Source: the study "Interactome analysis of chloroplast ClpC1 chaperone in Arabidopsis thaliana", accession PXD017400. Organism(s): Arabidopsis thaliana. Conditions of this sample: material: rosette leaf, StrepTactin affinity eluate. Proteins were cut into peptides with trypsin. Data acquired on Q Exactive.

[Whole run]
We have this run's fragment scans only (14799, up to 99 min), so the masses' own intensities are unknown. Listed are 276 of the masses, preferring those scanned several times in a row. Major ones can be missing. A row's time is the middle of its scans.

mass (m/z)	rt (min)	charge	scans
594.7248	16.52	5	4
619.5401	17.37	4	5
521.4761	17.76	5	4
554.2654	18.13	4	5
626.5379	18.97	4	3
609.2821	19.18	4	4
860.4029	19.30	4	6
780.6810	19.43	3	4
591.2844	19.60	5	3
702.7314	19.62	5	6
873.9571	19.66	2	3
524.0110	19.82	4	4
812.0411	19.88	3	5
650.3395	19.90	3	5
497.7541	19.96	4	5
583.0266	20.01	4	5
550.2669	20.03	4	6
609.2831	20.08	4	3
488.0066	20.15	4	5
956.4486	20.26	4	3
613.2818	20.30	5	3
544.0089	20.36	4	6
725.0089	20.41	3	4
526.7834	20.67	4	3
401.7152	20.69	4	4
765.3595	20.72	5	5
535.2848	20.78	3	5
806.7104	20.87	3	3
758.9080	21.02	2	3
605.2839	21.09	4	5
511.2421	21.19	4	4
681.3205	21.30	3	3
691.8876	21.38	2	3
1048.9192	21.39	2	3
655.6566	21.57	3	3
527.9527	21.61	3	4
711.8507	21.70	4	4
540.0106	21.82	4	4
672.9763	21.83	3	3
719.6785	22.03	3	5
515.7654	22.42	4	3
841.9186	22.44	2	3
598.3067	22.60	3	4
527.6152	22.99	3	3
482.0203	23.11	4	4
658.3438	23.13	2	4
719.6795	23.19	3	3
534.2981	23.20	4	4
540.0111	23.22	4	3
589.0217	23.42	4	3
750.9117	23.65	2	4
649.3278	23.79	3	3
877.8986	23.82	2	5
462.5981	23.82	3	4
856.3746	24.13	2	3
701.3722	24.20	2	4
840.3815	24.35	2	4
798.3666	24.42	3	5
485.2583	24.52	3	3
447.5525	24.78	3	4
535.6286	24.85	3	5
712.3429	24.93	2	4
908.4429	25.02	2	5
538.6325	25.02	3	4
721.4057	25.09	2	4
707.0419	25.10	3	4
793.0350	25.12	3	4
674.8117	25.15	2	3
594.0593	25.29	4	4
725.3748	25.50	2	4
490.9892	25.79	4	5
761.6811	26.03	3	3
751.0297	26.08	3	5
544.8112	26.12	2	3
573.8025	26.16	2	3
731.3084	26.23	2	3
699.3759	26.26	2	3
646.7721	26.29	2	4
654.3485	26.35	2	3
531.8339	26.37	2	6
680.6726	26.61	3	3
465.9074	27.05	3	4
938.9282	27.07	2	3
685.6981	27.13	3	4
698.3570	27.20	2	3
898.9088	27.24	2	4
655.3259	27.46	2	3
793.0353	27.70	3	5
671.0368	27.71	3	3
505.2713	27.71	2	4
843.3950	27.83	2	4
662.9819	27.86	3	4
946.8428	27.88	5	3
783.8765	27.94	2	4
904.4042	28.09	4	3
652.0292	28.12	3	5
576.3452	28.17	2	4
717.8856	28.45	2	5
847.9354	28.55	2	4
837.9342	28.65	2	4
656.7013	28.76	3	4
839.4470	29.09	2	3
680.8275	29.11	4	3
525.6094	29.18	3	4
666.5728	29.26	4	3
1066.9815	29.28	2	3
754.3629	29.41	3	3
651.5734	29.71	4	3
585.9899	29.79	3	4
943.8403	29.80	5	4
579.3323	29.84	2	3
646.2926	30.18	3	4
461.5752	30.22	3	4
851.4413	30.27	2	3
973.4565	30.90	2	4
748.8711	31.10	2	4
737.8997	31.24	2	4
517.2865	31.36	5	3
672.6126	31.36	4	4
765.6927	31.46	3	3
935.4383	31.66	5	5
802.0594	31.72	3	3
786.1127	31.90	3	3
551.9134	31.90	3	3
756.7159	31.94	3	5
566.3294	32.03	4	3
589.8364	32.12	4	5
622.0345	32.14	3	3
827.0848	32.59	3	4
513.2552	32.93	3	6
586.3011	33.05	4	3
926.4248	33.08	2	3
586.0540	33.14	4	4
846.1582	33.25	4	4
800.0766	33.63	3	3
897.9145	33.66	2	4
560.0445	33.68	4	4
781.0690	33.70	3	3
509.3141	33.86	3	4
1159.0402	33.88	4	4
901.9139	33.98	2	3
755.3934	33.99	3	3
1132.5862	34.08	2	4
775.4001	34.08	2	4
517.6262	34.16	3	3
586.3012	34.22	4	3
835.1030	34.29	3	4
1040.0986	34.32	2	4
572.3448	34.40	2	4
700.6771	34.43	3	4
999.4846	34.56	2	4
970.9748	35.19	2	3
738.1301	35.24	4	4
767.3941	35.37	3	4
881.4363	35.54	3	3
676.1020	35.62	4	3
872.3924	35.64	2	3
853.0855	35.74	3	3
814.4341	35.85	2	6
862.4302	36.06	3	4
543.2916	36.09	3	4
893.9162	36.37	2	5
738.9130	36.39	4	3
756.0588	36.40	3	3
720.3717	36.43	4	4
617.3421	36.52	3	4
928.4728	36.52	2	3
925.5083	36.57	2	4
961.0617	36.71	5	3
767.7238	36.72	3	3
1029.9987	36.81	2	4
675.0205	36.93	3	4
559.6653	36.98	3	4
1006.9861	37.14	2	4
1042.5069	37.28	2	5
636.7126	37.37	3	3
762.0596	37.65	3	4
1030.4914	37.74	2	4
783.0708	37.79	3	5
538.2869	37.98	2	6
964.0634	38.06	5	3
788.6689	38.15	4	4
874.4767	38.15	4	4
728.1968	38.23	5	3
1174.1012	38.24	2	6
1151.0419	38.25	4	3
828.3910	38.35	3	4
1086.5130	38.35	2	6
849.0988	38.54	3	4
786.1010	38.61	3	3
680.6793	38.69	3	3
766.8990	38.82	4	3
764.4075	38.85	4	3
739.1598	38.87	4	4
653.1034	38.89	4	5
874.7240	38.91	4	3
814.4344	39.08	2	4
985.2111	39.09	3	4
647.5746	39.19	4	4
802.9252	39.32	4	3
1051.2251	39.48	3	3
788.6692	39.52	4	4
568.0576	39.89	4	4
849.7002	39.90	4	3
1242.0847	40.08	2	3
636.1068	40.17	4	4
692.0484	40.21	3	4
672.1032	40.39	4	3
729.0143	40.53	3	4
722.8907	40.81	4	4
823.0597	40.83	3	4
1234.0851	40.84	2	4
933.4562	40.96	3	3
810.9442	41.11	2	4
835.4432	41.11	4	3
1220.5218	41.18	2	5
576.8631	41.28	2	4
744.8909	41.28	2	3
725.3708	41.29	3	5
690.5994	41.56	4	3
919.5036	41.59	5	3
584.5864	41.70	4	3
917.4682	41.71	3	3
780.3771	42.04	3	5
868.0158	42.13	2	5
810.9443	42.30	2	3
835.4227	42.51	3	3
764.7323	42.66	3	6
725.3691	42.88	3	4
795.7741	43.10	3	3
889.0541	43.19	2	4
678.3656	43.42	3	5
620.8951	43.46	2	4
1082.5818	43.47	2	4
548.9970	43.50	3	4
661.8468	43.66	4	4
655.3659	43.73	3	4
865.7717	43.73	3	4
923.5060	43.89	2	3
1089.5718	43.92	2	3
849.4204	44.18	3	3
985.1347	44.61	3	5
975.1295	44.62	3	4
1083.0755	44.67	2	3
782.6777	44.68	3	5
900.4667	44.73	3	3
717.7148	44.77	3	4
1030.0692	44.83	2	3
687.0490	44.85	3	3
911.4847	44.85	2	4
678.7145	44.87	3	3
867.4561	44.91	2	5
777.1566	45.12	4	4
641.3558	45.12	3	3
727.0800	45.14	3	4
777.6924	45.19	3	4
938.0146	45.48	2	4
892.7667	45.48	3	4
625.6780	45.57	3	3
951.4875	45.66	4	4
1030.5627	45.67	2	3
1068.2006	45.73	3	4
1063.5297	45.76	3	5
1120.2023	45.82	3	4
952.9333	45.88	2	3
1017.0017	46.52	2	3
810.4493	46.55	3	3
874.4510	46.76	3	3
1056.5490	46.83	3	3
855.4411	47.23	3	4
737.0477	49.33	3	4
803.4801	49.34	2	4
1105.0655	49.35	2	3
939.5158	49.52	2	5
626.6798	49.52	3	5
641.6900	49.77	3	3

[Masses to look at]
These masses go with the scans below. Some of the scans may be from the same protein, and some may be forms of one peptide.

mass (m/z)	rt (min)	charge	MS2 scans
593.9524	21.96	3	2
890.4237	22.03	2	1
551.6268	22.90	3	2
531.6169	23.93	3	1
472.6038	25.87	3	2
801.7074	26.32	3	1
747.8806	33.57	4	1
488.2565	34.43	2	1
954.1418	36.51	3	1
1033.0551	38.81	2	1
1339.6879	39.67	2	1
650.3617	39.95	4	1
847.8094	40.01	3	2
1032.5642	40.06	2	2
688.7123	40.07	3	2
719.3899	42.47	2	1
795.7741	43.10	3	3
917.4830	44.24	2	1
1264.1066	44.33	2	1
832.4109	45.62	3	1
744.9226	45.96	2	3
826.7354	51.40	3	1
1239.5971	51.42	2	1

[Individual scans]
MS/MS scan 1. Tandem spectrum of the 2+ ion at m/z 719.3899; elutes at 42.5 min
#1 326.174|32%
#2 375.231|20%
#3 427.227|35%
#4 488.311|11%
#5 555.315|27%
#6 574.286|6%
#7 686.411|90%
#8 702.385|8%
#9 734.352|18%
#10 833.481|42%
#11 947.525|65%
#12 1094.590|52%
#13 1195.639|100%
Assigned peaks: 326.174 b3-H2O, 488.311 y4, 555.315 internal PTIDK, 686.411 y6, 734.352 b6-H2O, 833.481 y7, 947.525 y8, 1094.590 y9, 1195.639 y10
Likeliest peptide: EITFNFPTIDKL
Conf.: almost certain, 99%
From: Ribulose bisphosphate carboxylase large chain (rbcL, O03042)

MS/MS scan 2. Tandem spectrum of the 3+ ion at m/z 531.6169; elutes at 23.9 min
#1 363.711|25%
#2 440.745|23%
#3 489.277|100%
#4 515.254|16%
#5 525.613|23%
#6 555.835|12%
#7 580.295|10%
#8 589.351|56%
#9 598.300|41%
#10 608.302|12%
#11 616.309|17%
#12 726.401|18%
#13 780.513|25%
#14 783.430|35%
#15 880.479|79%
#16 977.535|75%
Assigned peaks: 363.711 y6^2, 440.745 y8^2, 489.277 y9^2, 515.254 b4, 525.613 precursor-H2O^3, 589.351 y5, 598.300 b5-H2O, 616.309 b5, 726.401 y6, 783.430 y7, 880.479 y8, 977.535 y9
Likeliest peptide: HTYITPPGHGFLPR
Conf.: highly likely, 90%
From: Glycoprotease 2 (GCP2, A0A7G2F056)

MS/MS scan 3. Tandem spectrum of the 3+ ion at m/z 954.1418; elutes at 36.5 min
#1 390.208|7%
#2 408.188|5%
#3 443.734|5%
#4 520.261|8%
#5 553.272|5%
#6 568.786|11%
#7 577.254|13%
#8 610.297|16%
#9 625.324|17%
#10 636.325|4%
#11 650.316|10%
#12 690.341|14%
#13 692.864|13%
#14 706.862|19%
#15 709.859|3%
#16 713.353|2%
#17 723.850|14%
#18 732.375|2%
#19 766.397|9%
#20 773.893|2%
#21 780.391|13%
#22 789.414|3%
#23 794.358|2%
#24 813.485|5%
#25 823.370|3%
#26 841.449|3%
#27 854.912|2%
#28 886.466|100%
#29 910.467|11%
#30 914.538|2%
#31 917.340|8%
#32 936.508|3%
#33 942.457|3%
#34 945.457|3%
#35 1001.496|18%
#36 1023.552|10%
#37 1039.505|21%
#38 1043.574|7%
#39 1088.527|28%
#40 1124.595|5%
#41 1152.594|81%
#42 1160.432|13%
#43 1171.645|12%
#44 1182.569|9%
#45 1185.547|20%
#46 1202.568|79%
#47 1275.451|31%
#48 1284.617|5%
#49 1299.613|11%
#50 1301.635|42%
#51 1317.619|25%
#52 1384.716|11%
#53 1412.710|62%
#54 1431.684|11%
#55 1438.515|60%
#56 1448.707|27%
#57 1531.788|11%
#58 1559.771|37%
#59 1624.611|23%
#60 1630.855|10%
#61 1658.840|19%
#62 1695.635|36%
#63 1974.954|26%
Assigned peaks: 443.734 y8^2, 577.254 y5, 625.324 b11^2, 690.341 y6, 706.862 b12^2, 780.391 b13^2, 789.414 y7, 854.912 y15^2, 886.466 y8, 910.467 b8, 1001.496 y9, 1023.552 b9, 1088.527 y10, 1124.595 a10, 1152.594 b10, 1185.547 y11-NH3, 1202.568 y11, 1284.617 y12-NH3, 1301.635 y12, 1384.716 a12, 1412.710 b12, 1431.684 y13-NH3, 1448.707 y13, 1531.788 a13, 1559.771 b13, 1630.855 a14, 1658.840 b14, 1974.954 b17
Likeliest peptide: IPEEVRGEIEPYFVNSDPVLAEDSR
Conf.: almost certain, 99%
From: Palmitoyl-acyl carrier protein thioesterase, chloroplastic (FATB, Q9SJE2)

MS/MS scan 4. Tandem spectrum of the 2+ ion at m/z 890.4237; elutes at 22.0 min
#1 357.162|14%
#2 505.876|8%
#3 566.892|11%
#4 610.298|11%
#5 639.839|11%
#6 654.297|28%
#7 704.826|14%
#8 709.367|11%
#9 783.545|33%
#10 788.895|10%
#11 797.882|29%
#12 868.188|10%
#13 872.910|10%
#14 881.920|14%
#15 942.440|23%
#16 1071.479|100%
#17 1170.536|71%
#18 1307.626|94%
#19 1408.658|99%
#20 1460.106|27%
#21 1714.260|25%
Assigned peaks: 610.298 b6, 654.297 y10^2, 704.826 y11^2, 709.367 b7, 797.882 y13^2, 881.920 precursor-NH3^2, 942.440 y7, 1071.479 y8, 1170.536 y9, 1307.626 y10, 1408.658 y11
Likeliest peptide: NASVTHVEYC[Carbamidomethyl]TTLER
Conf.: highly likely, 90%
From: Large ribosomal RNA subunit accumulation protein YCED homolog 1, chloroplastic (At3g19810, Q9LT27)

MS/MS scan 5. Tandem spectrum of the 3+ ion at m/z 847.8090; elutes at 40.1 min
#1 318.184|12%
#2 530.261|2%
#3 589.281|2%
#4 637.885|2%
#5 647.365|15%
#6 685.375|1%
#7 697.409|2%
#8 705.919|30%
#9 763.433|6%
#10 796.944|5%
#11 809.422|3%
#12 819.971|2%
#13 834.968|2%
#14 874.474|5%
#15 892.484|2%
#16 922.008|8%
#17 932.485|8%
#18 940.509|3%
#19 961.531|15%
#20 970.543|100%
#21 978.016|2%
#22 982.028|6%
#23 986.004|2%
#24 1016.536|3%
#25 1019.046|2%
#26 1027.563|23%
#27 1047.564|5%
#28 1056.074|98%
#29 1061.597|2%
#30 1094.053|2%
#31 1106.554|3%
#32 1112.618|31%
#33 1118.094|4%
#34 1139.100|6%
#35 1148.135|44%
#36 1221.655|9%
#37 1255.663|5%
Assigned peaks: 318.184 b3, 530.261 internal PFGLD, 697.409 y13-NH3^2, 705.919 y13^2, 763.433 y14^2, 819.971 y15^2, 922.008 y17^2, 961.531 y18-H2O^2, 970.543 y18^2, 1019.046 y19-NH3^2, 1027.563 y19^2, 1047.564 y20-NH3^2, 1056.074 y20^2, 1112.618 y21^2, 1148.135 y22^2, 1221.655 y23^2
Likeliest peptide: VFAIGNPFGLDHTLTTGVISGLRR
Conf.: highly likely, 90%
From: Protease Do-like 1, chloroplastic (DEGP1, O22609)

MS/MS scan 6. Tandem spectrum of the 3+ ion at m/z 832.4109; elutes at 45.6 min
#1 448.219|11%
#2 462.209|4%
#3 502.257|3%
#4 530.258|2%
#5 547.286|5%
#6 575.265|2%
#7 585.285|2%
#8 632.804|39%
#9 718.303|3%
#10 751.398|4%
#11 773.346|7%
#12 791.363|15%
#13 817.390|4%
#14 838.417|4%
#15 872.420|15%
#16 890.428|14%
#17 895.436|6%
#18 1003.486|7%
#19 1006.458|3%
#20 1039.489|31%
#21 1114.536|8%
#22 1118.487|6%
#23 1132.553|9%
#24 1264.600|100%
Assigned peaks: 448.219 y3, 530.258 y4-NH3, 547.286 y4, 575.265 y11-H2O^2, 632.804 y12^2, 773.346 b7-H2O, 791.363 b7, 838.417 y7, 872.420 b8-H2O, 890.428 b8, 895.436 y8, 1039.489 y10, 1114.536 b10-H2O, 1132.553 b10, 1264.600 y12
Likeliest peptide: QDAFTLDVLEVPQGSGSGFVWDK
Conf.: highly likely, 90%
From: Protease Do-like 1, chloroplastic (DEGP1, O22609)

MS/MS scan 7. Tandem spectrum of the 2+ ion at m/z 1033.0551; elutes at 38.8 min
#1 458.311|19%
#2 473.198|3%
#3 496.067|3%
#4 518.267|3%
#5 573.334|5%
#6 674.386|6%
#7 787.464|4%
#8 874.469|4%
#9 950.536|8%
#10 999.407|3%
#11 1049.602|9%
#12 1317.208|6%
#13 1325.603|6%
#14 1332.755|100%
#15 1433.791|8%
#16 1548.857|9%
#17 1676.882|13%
Assigned peaks: 458.311 y4, 473.198 internal QENT, 518.267 b4, 573.334 y5, 674.386 y6, 787.464 y7, 950.536 y8, 1049.602 y9, 1332.755 y12, 1433.791 y13, 1676.882 y15
Likeliest peptide: LFQENTPSVVYITN[Deamidated]LAVR
Conf.: almost certain, 99%
From: Protease Do-like 1, chloroplastic (DEGP1, O22609)

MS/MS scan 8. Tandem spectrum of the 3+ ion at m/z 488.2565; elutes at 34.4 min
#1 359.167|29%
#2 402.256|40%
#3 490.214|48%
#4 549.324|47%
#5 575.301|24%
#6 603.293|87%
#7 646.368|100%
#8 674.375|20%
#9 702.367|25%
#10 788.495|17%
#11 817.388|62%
Assigned peaks: 359.167 b3, 490.214 b4, 549.324 y5, 575.301 a5, 603.293 b5, 646.368 y6, 702.367 b6, 817.388 b7
Likeliest peptide: RSDMLVDPFGIGR
Conf.: almost certain, 99%
From: Palmitoyl-acyl carrier protein thioesterase, chloroplastic (FATB, Q9SJE2)

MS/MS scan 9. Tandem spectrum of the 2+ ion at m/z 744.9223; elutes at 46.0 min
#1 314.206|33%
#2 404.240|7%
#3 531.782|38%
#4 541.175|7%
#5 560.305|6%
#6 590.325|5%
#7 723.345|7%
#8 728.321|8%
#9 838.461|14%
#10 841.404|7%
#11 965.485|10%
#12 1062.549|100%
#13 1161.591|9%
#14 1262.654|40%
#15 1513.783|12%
Assigned peaks: 314.206 b3, 531.782 y10^2, 590.325 y6, 965.485 y9, 1062.549 y10, 1262.654 y12
Likeliest peptide: LLSLPDFLDASIGK
Conf.: highly likely, 90%
From: ATPase GET3B (GET3B, A1L4Y1)

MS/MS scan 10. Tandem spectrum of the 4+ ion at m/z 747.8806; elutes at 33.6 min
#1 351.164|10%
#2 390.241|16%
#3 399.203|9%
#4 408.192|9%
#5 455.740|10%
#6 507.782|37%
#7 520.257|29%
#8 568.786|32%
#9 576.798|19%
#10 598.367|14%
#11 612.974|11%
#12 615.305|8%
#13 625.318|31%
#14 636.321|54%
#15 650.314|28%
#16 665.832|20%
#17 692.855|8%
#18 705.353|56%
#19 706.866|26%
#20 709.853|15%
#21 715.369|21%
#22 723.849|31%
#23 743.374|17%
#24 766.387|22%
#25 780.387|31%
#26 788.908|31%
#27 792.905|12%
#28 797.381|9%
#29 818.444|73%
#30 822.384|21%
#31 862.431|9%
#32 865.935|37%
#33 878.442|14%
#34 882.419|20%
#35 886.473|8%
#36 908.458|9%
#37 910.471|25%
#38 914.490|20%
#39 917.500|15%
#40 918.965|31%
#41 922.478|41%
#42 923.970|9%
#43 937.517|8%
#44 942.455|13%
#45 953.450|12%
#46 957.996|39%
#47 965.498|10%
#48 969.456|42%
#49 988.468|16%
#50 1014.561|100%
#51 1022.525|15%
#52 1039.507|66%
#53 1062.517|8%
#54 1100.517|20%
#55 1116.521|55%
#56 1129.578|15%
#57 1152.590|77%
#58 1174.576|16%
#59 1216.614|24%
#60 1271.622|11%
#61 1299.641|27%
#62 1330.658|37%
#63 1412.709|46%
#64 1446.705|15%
Against scan 3, the neutral mass is about 128.09 Da heavier. Recurring here: that scan's b8, b10, b11^2, b12, b12^2 and b13^2. Moved by the same mass, divided by the ion's charge: that scan's y5 to 705.353 (y6 here), y6 to 818.444 (y7 here), y7 to 917.500 (y8 here), y8 to 1014.561 (y9 here), y8^2 to 507.782 (y9^2 here).
Assigned peaks: 390.241 y3, 408.192 internal PYF, 455.740 b8^2, 507.782 y9^2, 576.798 b10^2, 612.974 y16^3, 625.318 b11^2, 665.832 y12^2, 705.353 y6, 706.866 b12^2, 715.369 y13^2, 743.374 precursor-H2O^4, 780.387 b13^2, 788.908 y14^2, 818.444 y7, 878.442 b15-NH3^2, 910.471 b8, 917.500 y8, 918.965 y16^2, 1014.561 y9, 1129.578 y10, 1152.590 b10, 1216.614 y11, 1330.658 y12, 1412.709 b12
Likeliest peptide: IPEEVRGEIEPYFVNSDPVLAEDSRK
Conf.: highly likely, 85%
Lower-ranked matches: IPEEVRGEEIPYFVNSDPVLAEDSRK (less likely, 10%)
These differ by one swap of neighbours.
From: Palmitoyl-acyl carrier protein thioesterase, chloroplastic (FATB, Q9SJE2)

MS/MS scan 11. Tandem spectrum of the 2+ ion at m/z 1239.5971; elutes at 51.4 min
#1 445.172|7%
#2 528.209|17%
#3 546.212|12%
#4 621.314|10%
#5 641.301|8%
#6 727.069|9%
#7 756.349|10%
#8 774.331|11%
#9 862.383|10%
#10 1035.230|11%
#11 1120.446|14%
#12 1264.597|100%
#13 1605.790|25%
Assigned peaks: 445.172 b4, 528.209 b5-H2O, 774.331 b7, 1264.597 y12, 1605.790 y15
Likeliest peptide: [Gln->pyro-Glu]-QDAFTLDVLEVPQGSGSGFVWDK
Conf.: about even, 60%
From: Protease Do-like 1, chloroplastic (DEGP1, O22609), if the peptide is right

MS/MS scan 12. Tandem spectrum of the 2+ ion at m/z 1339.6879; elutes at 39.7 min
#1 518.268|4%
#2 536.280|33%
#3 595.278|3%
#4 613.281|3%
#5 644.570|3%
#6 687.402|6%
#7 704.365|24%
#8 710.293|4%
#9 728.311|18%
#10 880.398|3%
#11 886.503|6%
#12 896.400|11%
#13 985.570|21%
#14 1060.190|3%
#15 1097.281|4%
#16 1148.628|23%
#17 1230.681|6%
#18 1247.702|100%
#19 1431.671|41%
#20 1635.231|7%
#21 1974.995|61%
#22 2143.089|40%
Assigned peaks: 518.268 y5-H2O, 536.280 y5, 613.281 internal PADDLT, 687.402 b7, 704.365 y7, 886.503 b9, 985.570 b10, 1148.628 b11, 1230.681 b12-NH3, 1247.702 b12, 1431.671 y14, 1974.995 b19, 2143.089 b21
Likeliest peptide: KGSITSIQAVYVPADDLTDPAPATTF
Conf.: highly likely, 90%
From: ATP synthase subunit beta, chloroplastic (atpB, P19366)

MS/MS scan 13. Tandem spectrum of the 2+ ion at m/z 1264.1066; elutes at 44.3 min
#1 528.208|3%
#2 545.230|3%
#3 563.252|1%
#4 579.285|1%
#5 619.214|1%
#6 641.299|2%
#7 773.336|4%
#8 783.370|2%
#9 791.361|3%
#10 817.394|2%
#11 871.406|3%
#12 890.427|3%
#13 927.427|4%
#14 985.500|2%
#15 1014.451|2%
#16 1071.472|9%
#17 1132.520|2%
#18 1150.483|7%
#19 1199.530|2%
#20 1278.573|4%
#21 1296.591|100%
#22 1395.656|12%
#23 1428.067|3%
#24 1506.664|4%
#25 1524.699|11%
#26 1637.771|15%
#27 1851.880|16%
Against scan 6, this peptide measures about 31.99 Da heavier. Recurring here: that scan's b7 and b8. Shifted by that mass: scan 6's y4 to 579.285, y8 to 927.427, y10 to 1071.472, y12 to 1296.591.
Assigned peaks: 545.230 b5-H2O, 563.252 b5, 579.285 y4, 773.336 b7-H2O, 783.370 y6, 791.361 b7, 890.427 b8, 927.427 y8, 985.500 b9-H2O, 1014.451 y9, 1071.472 y10, 1199.530 y11, 1278.573 y12-H2O, 1296.591 y12, 1395.656 y13, 1506.664 y14-H2O, 1524.699 y14, 1637.771 y15, 1851.880 y17
Likeliest peptide: QDAFTLDVLEVPQGSGSGFVW[Dioxidation]DK
Conf.: highly likely, 85%
From: Protease Do-like 1, chloroplastic (DEGP1, O22609)

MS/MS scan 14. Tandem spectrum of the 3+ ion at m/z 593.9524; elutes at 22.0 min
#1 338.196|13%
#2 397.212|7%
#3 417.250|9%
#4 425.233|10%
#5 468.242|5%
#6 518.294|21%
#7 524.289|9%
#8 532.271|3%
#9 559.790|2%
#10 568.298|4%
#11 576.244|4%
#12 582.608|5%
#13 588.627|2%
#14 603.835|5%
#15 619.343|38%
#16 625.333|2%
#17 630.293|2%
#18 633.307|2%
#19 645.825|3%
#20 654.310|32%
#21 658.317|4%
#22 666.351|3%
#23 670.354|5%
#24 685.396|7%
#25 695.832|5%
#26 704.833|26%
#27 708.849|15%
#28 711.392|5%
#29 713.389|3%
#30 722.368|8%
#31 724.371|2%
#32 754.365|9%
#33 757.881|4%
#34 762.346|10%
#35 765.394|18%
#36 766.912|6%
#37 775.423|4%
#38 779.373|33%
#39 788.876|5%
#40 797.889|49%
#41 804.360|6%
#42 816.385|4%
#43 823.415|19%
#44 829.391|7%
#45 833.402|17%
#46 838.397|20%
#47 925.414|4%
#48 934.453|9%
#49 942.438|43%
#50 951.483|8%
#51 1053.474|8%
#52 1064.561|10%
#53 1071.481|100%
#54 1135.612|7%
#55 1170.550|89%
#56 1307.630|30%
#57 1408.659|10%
The same neutral mass as scan 4, in a different charge state and at about the same time. Recurring here: that scan's y7, y8, y9, y10^2, y11, y11^2 and y13^2.
Assigned peaks: 417.250 y3, 518.294 y4, 619.343 y5, 654.310 y10^2, 695.832 y11-H2O^2, 704.833 y11^2, 754.365 y12^2, 762.346 y6-NH3, 779.373 y6, 788.876 y13-H2O^2, 797.889 y13^2, 833.402 y14^2, 925.414 y7-NH3, 942.438 y7, 1053.474 y8-H2O, 1071.481 y8, 1170.550 y9, 1408.659 y11
Likeliest peptide: NASVTHVEYC[Carbamidomethyl]TTLER
Conf.: almost certain, 99%
From: Large ribosomal RNA subunit accumulation protein YCED homolog 1, chloroplastic (At3g19810, Q9LT27)
Probably mixed in: VEQITAALQTGTSSDKK (3+), giving 713.389 b7, 722.368 y7, 823.415 y8, 951.483 y9, 1064.561 y10

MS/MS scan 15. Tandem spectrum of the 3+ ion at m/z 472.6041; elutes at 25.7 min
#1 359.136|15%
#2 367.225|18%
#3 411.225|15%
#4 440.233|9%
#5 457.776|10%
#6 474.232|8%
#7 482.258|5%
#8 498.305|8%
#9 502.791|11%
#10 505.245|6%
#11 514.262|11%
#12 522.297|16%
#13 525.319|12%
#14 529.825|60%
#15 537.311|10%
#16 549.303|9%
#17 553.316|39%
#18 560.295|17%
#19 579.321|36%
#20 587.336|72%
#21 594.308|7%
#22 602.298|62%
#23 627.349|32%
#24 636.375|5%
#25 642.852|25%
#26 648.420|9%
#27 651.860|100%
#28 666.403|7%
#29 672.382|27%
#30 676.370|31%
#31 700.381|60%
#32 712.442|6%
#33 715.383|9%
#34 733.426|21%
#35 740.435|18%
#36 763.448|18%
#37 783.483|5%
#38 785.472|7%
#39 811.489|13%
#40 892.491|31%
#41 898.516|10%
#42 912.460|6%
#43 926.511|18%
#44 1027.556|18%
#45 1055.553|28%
Assigned peaks: 411.225 y3, 482.258 y4, 498.305 internal DLRI, 514.262 internal EDLR, 529.825 y9^2, 579.321 y5, 587.336 y10^2, 627.349 b5, 642.852 y11-H2O^2, 651.860 y11^2, 676.370 y6, 712.442 a6, 740.435 b6
Likeliest peptide: LEDLRIPPAYTK
Conf.: almost certain, 99%
From: Ribulose bisphosphate carboxylase large chain (rbcL, O03042)

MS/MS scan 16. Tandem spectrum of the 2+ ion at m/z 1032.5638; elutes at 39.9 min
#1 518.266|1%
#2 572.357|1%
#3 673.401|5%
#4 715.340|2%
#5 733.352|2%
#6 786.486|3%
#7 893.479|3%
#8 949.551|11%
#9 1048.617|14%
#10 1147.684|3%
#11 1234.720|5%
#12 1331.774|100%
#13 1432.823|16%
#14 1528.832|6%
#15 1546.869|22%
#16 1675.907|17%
Compared with scan 7, the neutral mass is about 0.98 Da lighter. Shared peaks include that scan's b4. Shifted by that mass: that scan's y5 to 572.357, y6 to 673.401, y7 to 786.486, y8 to 949.551, y9 to 1048.617.
Assigned peaks: 518.266 b4, 572.357 y5, 673.401 y6, 715.340 b6-H2O, 733.352 b6, 786.486 y7, 893.479 y16-H2O^2, 949.551 y8, 1048.617 y9, 1147.684 y10, 1234.720 y11, 1331.774 y12, 1432.823 y13, 1546.869 y14, 1675.907 y15
Likeliest peptide: LFQENTPSVVYITNLAVR
Conf.: almost certain, 99%
From: Protease Do-like 1, chloroplastic (DEGP1, O22609)

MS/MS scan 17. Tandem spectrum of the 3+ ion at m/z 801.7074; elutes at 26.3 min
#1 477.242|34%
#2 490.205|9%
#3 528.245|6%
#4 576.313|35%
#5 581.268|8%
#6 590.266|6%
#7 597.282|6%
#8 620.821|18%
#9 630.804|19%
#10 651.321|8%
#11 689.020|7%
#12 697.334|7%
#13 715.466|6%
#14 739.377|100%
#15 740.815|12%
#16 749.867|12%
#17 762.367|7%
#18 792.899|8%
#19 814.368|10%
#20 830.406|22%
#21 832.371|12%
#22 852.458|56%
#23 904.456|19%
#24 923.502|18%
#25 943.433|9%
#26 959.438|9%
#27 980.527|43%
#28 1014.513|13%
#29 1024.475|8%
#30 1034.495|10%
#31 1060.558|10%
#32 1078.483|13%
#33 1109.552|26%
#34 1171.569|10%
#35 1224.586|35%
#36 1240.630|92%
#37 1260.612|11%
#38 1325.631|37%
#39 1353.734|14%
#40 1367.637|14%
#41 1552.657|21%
Assigned peaks: 477.242 y4, 490.205 b9^2, 576.313 y5, 581.268 b11-H2O^2, 590.266 b11^2, 739.377 y6, 740.815 b14^2, 814.368 b8-H2O, 832.371 b8, 852.458 y7, 923.502 y8, 980.527 y9, 1078.483 b10, 1109.552 y10, 1224.586 y11, 1325.631 y12
Likeliest peptide: ATEDKSAEM[Oxidation]VTDEGAIYVTSNR
Conf.: almost certain, 99%
From: Photosystem II stability/assembly factor HCF136, chloroplastic (HCF136, O82660)

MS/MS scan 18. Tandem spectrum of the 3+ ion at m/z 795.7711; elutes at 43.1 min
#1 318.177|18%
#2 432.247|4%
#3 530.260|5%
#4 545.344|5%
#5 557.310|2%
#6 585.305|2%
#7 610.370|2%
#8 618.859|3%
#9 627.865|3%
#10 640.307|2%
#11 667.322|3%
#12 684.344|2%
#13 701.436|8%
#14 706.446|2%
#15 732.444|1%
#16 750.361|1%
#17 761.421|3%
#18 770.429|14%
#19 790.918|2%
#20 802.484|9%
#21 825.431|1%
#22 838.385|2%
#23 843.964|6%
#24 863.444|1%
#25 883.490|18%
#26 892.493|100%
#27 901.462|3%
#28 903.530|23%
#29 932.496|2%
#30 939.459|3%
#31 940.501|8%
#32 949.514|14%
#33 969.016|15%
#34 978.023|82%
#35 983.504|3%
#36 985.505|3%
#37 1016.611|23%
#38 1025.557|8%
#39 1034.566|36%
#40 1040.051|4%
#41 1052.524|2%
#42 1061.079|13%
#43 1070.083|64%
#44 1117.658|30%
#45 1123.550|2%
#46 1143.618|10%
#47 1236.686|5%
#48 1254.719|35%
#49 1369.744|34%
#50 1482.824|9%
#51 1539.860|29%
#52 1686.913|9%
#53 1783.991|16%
Relative to scan 5, the neutral mass is about 156.11 Da lighter. Recurring here: that scan's b3. Moved by the same mass, divided by the ion's charge: that scan's y13^2 to 627.865 (y12^2 here), y17^2 to 843.964 (y16^2 here), y18^2 to 892.493 (y17^2 here), y19^2 to 949.514 (y18^2 here), y20^2 to 978.023 (y19^2 here).
Assigned peaks: 318.177 b3, 530.260 internal PFGLD, 545.344 y5, 585.305 b6-NH3, 618.859 y12-H2O^2, 627.865 y12^2, 667.322 internal PFGLDH, 701.436 y7, 761.421 y15-H2O^2, 770.429 y15^2, 802.484 y8, 843.964 y16^2, 883.490 y17-H2O^2, 892.493 y17^2, 903.530 y9, 940.501 y18-H2O^2, 949.514 y18^2, 969.016 b19-NH3^2, 978.023 y19^2, 1016.611 y10, 1025.557 y20-H2O^2, 1034.566 y20^2, 1061.079 y21-H2O^2, 1070.083 y21^2, 1117.658 y11, 1143.618 y22^2, 1254.719 y12, 1369.744 y13, 1482.824 y14, 1539.860 y15, 1686.913 y16, 1783.991 y17
Likeliest peptide: VFAIGNPFGLDHTLTTGVISGLR
Conf.: almost certain, 99%
From: Protease Do-like 1, chloroplastic (DEGP1, O22609)

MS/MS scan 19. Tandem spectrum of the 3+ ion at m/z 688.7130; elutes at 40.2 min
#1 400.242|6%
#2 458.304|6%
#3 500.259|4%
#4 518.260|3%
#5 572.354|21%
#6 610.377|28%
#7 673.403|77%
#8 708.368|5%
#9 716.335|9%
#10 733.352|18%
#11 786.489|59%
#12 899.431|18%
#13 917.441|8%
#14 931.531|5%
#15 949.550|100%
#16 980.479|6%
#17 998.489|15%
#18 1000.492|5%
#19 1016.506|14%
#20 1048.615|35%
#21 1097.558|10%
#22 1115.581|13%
The same neutral mass as scan 16, at another charge and at about the same time. The peaks in common include that scan's b4, b6, y5, y6, y7, y8 and y9.
Assigned peaks: 458.304 y4, 500.259 b4-H2O, 518.260 b4, 572.354 y5, 673.403 y6, 716.335 b6-NH3, 733.352 b6, 786.489 y7, 899.431 b8-H2O, 917.441 b8, 931.531 y8-H2O, 949.550 y8, 998.489 b9-H2O, 1016.506 b9, 1048.615 y9, 1097.558 b10-H2O, 1115.581 b10
Likeliest peptide: LFQENTPSVVYITNLAVR
Conf.: almost certain, 99%
From: Protease Do-like 1, chloroplastic (DEGP1, O22609)

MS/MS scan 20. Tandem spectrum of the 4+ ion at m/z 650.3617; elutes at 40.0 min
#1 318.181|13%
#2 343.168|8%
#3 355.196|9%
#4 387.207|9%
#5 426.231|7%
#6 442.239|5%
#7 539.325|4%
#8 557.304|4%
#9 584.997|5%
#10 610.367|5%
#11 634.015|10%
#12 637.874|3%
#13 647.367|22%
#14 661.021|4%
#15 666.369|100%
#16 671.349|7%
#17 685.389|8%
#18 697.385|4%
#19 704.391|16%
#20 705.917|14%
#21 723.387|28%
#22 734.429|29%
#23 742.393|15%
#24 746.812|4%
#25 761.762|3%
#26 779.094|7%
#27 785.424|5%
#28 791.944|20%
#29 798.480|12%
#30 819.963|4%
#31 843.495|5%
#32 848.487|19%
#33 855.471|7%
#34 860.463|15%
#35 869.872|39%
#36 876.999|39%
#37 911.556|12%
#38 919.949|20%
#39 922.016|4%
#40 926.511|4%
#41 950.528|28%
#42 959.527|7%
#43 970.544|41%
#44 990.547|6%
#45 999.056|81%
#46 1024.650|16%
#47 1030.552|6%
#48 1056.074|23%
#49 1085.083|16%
Assigned peaks: 318.181 b3, 584.997 y16^3, 634.015 y17^3, 666.369 y18^3, 704.391 y19^3, 723.387 y20^3, 734.429 y13^2, 791.944 y14^2, 848.487 y15^2, 876.999 y16^2, 950.528 y17^2, 990.547 y18-NH3^2, 999.056 y18^2, 1056.074 y19^2
Likeliest peptide: VFAIGNPFGLDH[Carbamidomethyl]TLTTGVISGLRR
Conf.: less likely, 20%
Lower-ranked matches: VFAIGNPFGLD[Carbamidomethyl]HTLTTGVISGLRR (less likely, 15%)
Localization is not certain.
From: Protease Do-like 1, chloroplastic (DEGP1, O22609), if the peptide is right

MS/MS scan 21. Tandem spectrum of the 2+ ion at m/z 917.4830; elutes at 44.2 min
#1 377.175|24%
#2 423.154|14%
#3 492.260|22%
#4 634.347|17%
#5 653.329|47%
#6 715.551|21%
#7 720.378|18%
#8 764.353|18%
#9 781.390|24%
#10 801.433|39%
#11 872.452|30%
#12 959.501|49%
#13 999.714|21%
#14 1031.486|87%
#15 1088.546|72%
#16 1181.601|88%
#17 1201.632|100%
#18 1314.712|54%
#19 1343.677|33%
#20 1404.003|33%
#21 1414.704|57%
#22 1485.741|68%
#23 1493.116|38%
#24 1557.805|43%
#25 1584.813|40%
Assigned peaks: 801.433 y7, 959.501 y9, 1088.546 y10, 1201.632 y11, 1314.712 y12, 1557.805 y14
Likeliest peptide: YIGWILESAPVGIMER
Conf.: highly likely, 90%
From: Palmitoyl-acyl carrier protein thioesterase, chloroplastic (FATB, Q9SJE2)

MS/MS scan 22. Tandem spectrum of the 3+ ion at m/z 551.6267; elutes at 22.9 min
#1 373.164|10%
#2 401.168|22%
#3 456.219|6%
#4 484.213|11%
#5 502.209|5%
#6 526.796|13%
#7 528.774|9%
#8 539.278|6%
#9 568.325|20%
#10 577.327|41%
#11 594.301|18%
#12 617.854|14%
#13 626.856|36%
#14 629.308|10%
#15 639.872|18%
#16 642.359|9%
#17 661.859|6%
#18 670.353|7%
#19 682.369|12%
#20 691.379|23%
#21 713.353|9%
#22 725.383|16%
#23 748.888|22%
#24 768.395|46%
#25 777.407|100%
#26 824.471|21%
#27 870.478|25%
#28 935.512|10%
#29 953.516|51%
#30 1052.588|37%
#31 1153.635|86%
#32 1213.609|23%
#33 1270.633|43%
Assigned peaks: 401.168 b4, 456.219 y4, 526.796 y9^2, 568.325 y10-H2O^2, 577.327 y10^2, 594.301 y5-H2O, 617.854 y11-H2O^2, 626.856 y11^2, 682.369 y12-H2O^2, 691.379 y12^2, 748.888 y13^2, 768.395 y14-H2O^2, 777.407 y14^2, 824.471 y7, 935.512 y8-H2O, 953.516 y8, 1052.588 y9, 1153.635 y10
Likeliest peptide: VGDEVTVEVLRGDHK
Conf.: almost certain, 99%
From: Protease Do-like 1, chloroplastic (DEGP1, O22609)

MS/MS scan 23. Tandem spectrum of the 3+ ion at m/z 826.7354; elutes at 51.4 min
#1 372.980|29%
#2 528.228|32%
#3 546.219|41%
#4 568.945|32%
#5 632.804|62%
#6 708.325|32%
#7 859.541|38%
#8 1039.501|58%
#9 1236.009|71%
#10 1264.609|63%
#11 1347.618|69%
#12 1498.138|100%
Relative to scan 6, this peptide measures about 17.03 Da lighter. Recurring here: that scan's y10, y12 and y12^2.
Assigned peaks: 546.219 b5, 632.804 y12^2, 1039.501 y10, 1264.609 y12
Likeliest peptide: [Gln->pyro-Glu]-QDAFTLDVLEVPQGSGSGFVWDK
Conf.: about even, 60%
From: Protease Do-like 1, chloroplastic (DEGP1, O22609), if the peptide is right

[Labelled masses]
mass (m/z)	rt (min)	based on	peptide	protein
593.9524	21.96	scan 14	NASVTHVEYC[Carbamidomethyl]TTLER	At3g19810
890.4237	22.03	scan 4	NASVTHVEYC[Carbamidomethyl]TTLER	At3g19810
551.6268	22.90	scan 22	VGDEVTVEVLRGDHK	DEGP1
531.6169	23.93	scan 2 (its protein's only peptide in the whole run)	HTYITPPGHGFLPR	GCP2 (rests on one peptide)
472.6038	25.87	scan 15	LEDLRIPPAYTK	rbcL
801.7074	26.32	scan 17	ATEDKSAEM[Oxidation]VTDEGAIYVTSNR	HCF136
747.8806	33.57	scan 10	IPEEVRGEIEPYFVNSDPVLAEDSRK	FATB
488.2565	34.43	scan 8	RSDMLVDPFGIGR	FATB
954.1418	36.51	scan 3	IPEEVRGEIEPYFVNSDPVLAEDSR	FATB
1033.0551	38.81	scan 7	LFQENTPSVVYITN[Deamidated]LAVR	DEGP1
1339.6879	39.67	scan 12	KGSITSIQAVYVPADDLTDPAPATTF	atpB
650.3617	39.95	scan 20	VFAIGNPFGLDH[Carbamidomethyl]TLTTGVISGLRR (only a guess)	DEGP1, if the peptide is right
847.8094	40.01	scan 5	VFAIGNPFGLDHTLTTGVISGLRR	DEGP1
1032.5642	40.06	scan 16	LFQENTPSVVYITNLAVR	DEGP1
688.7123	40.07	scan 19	LFQENTPSVVYITNLAVR	DEGP1
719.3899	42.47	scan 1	EITFNFPTIDKL	rbcL
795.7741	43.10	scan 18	VFAIGNPFGLDHTLTTGVISGLR	DEGP1
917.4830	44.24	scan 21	YIGWILESAPVGIMER	FATB
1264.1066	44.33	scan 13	QDAFTLDVLEVPQGSGSGFVW[Dioxidation]DK	DEGP1
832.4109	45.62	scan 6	QDAFTLDVLEVPQGSGSGFVWDK	DEGP1
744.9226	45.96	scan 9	LLSLPDFLDASIGK	GET3B
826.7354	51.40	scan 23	[Gln->pyro-Glu]-QDAFTLDVLEVPQGSGSGFVWDK (uncertain)	DEGP1, if the peptide is right
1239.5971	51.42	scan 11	[Gln->pyro-Glu]-QDAFTLDVLEVPQGSGSGFVWDK (uncertain)	DEGP1, if the peptide is right

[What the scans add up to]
- Scans 1 and 15: 2 peptides of Ribulose bisphosphate carboxylase large chain (rbcL, O03042). These scans cover residues 135-146 and 464-475 of its 479 residues.
- Scans 3, 8, 10 and 21: 4 peptides of Palmitoyl-acyl carrier protein thioesterase, chloroplastic (FATB, Q9SJE2). These scans cover residues 119-131, 264-289 and 323-338 of its 412 residues.
- Scans 5, 6, 7, 13, 16, 18, 19 and 22: 5 peptides of Protease Do-like 1, chloroplastic (DEGP1, O22609). These scans cover residues 124-164, 233-256 and 411-425 of its 439 residues. Scans 11, 20 and 23 may belong here too.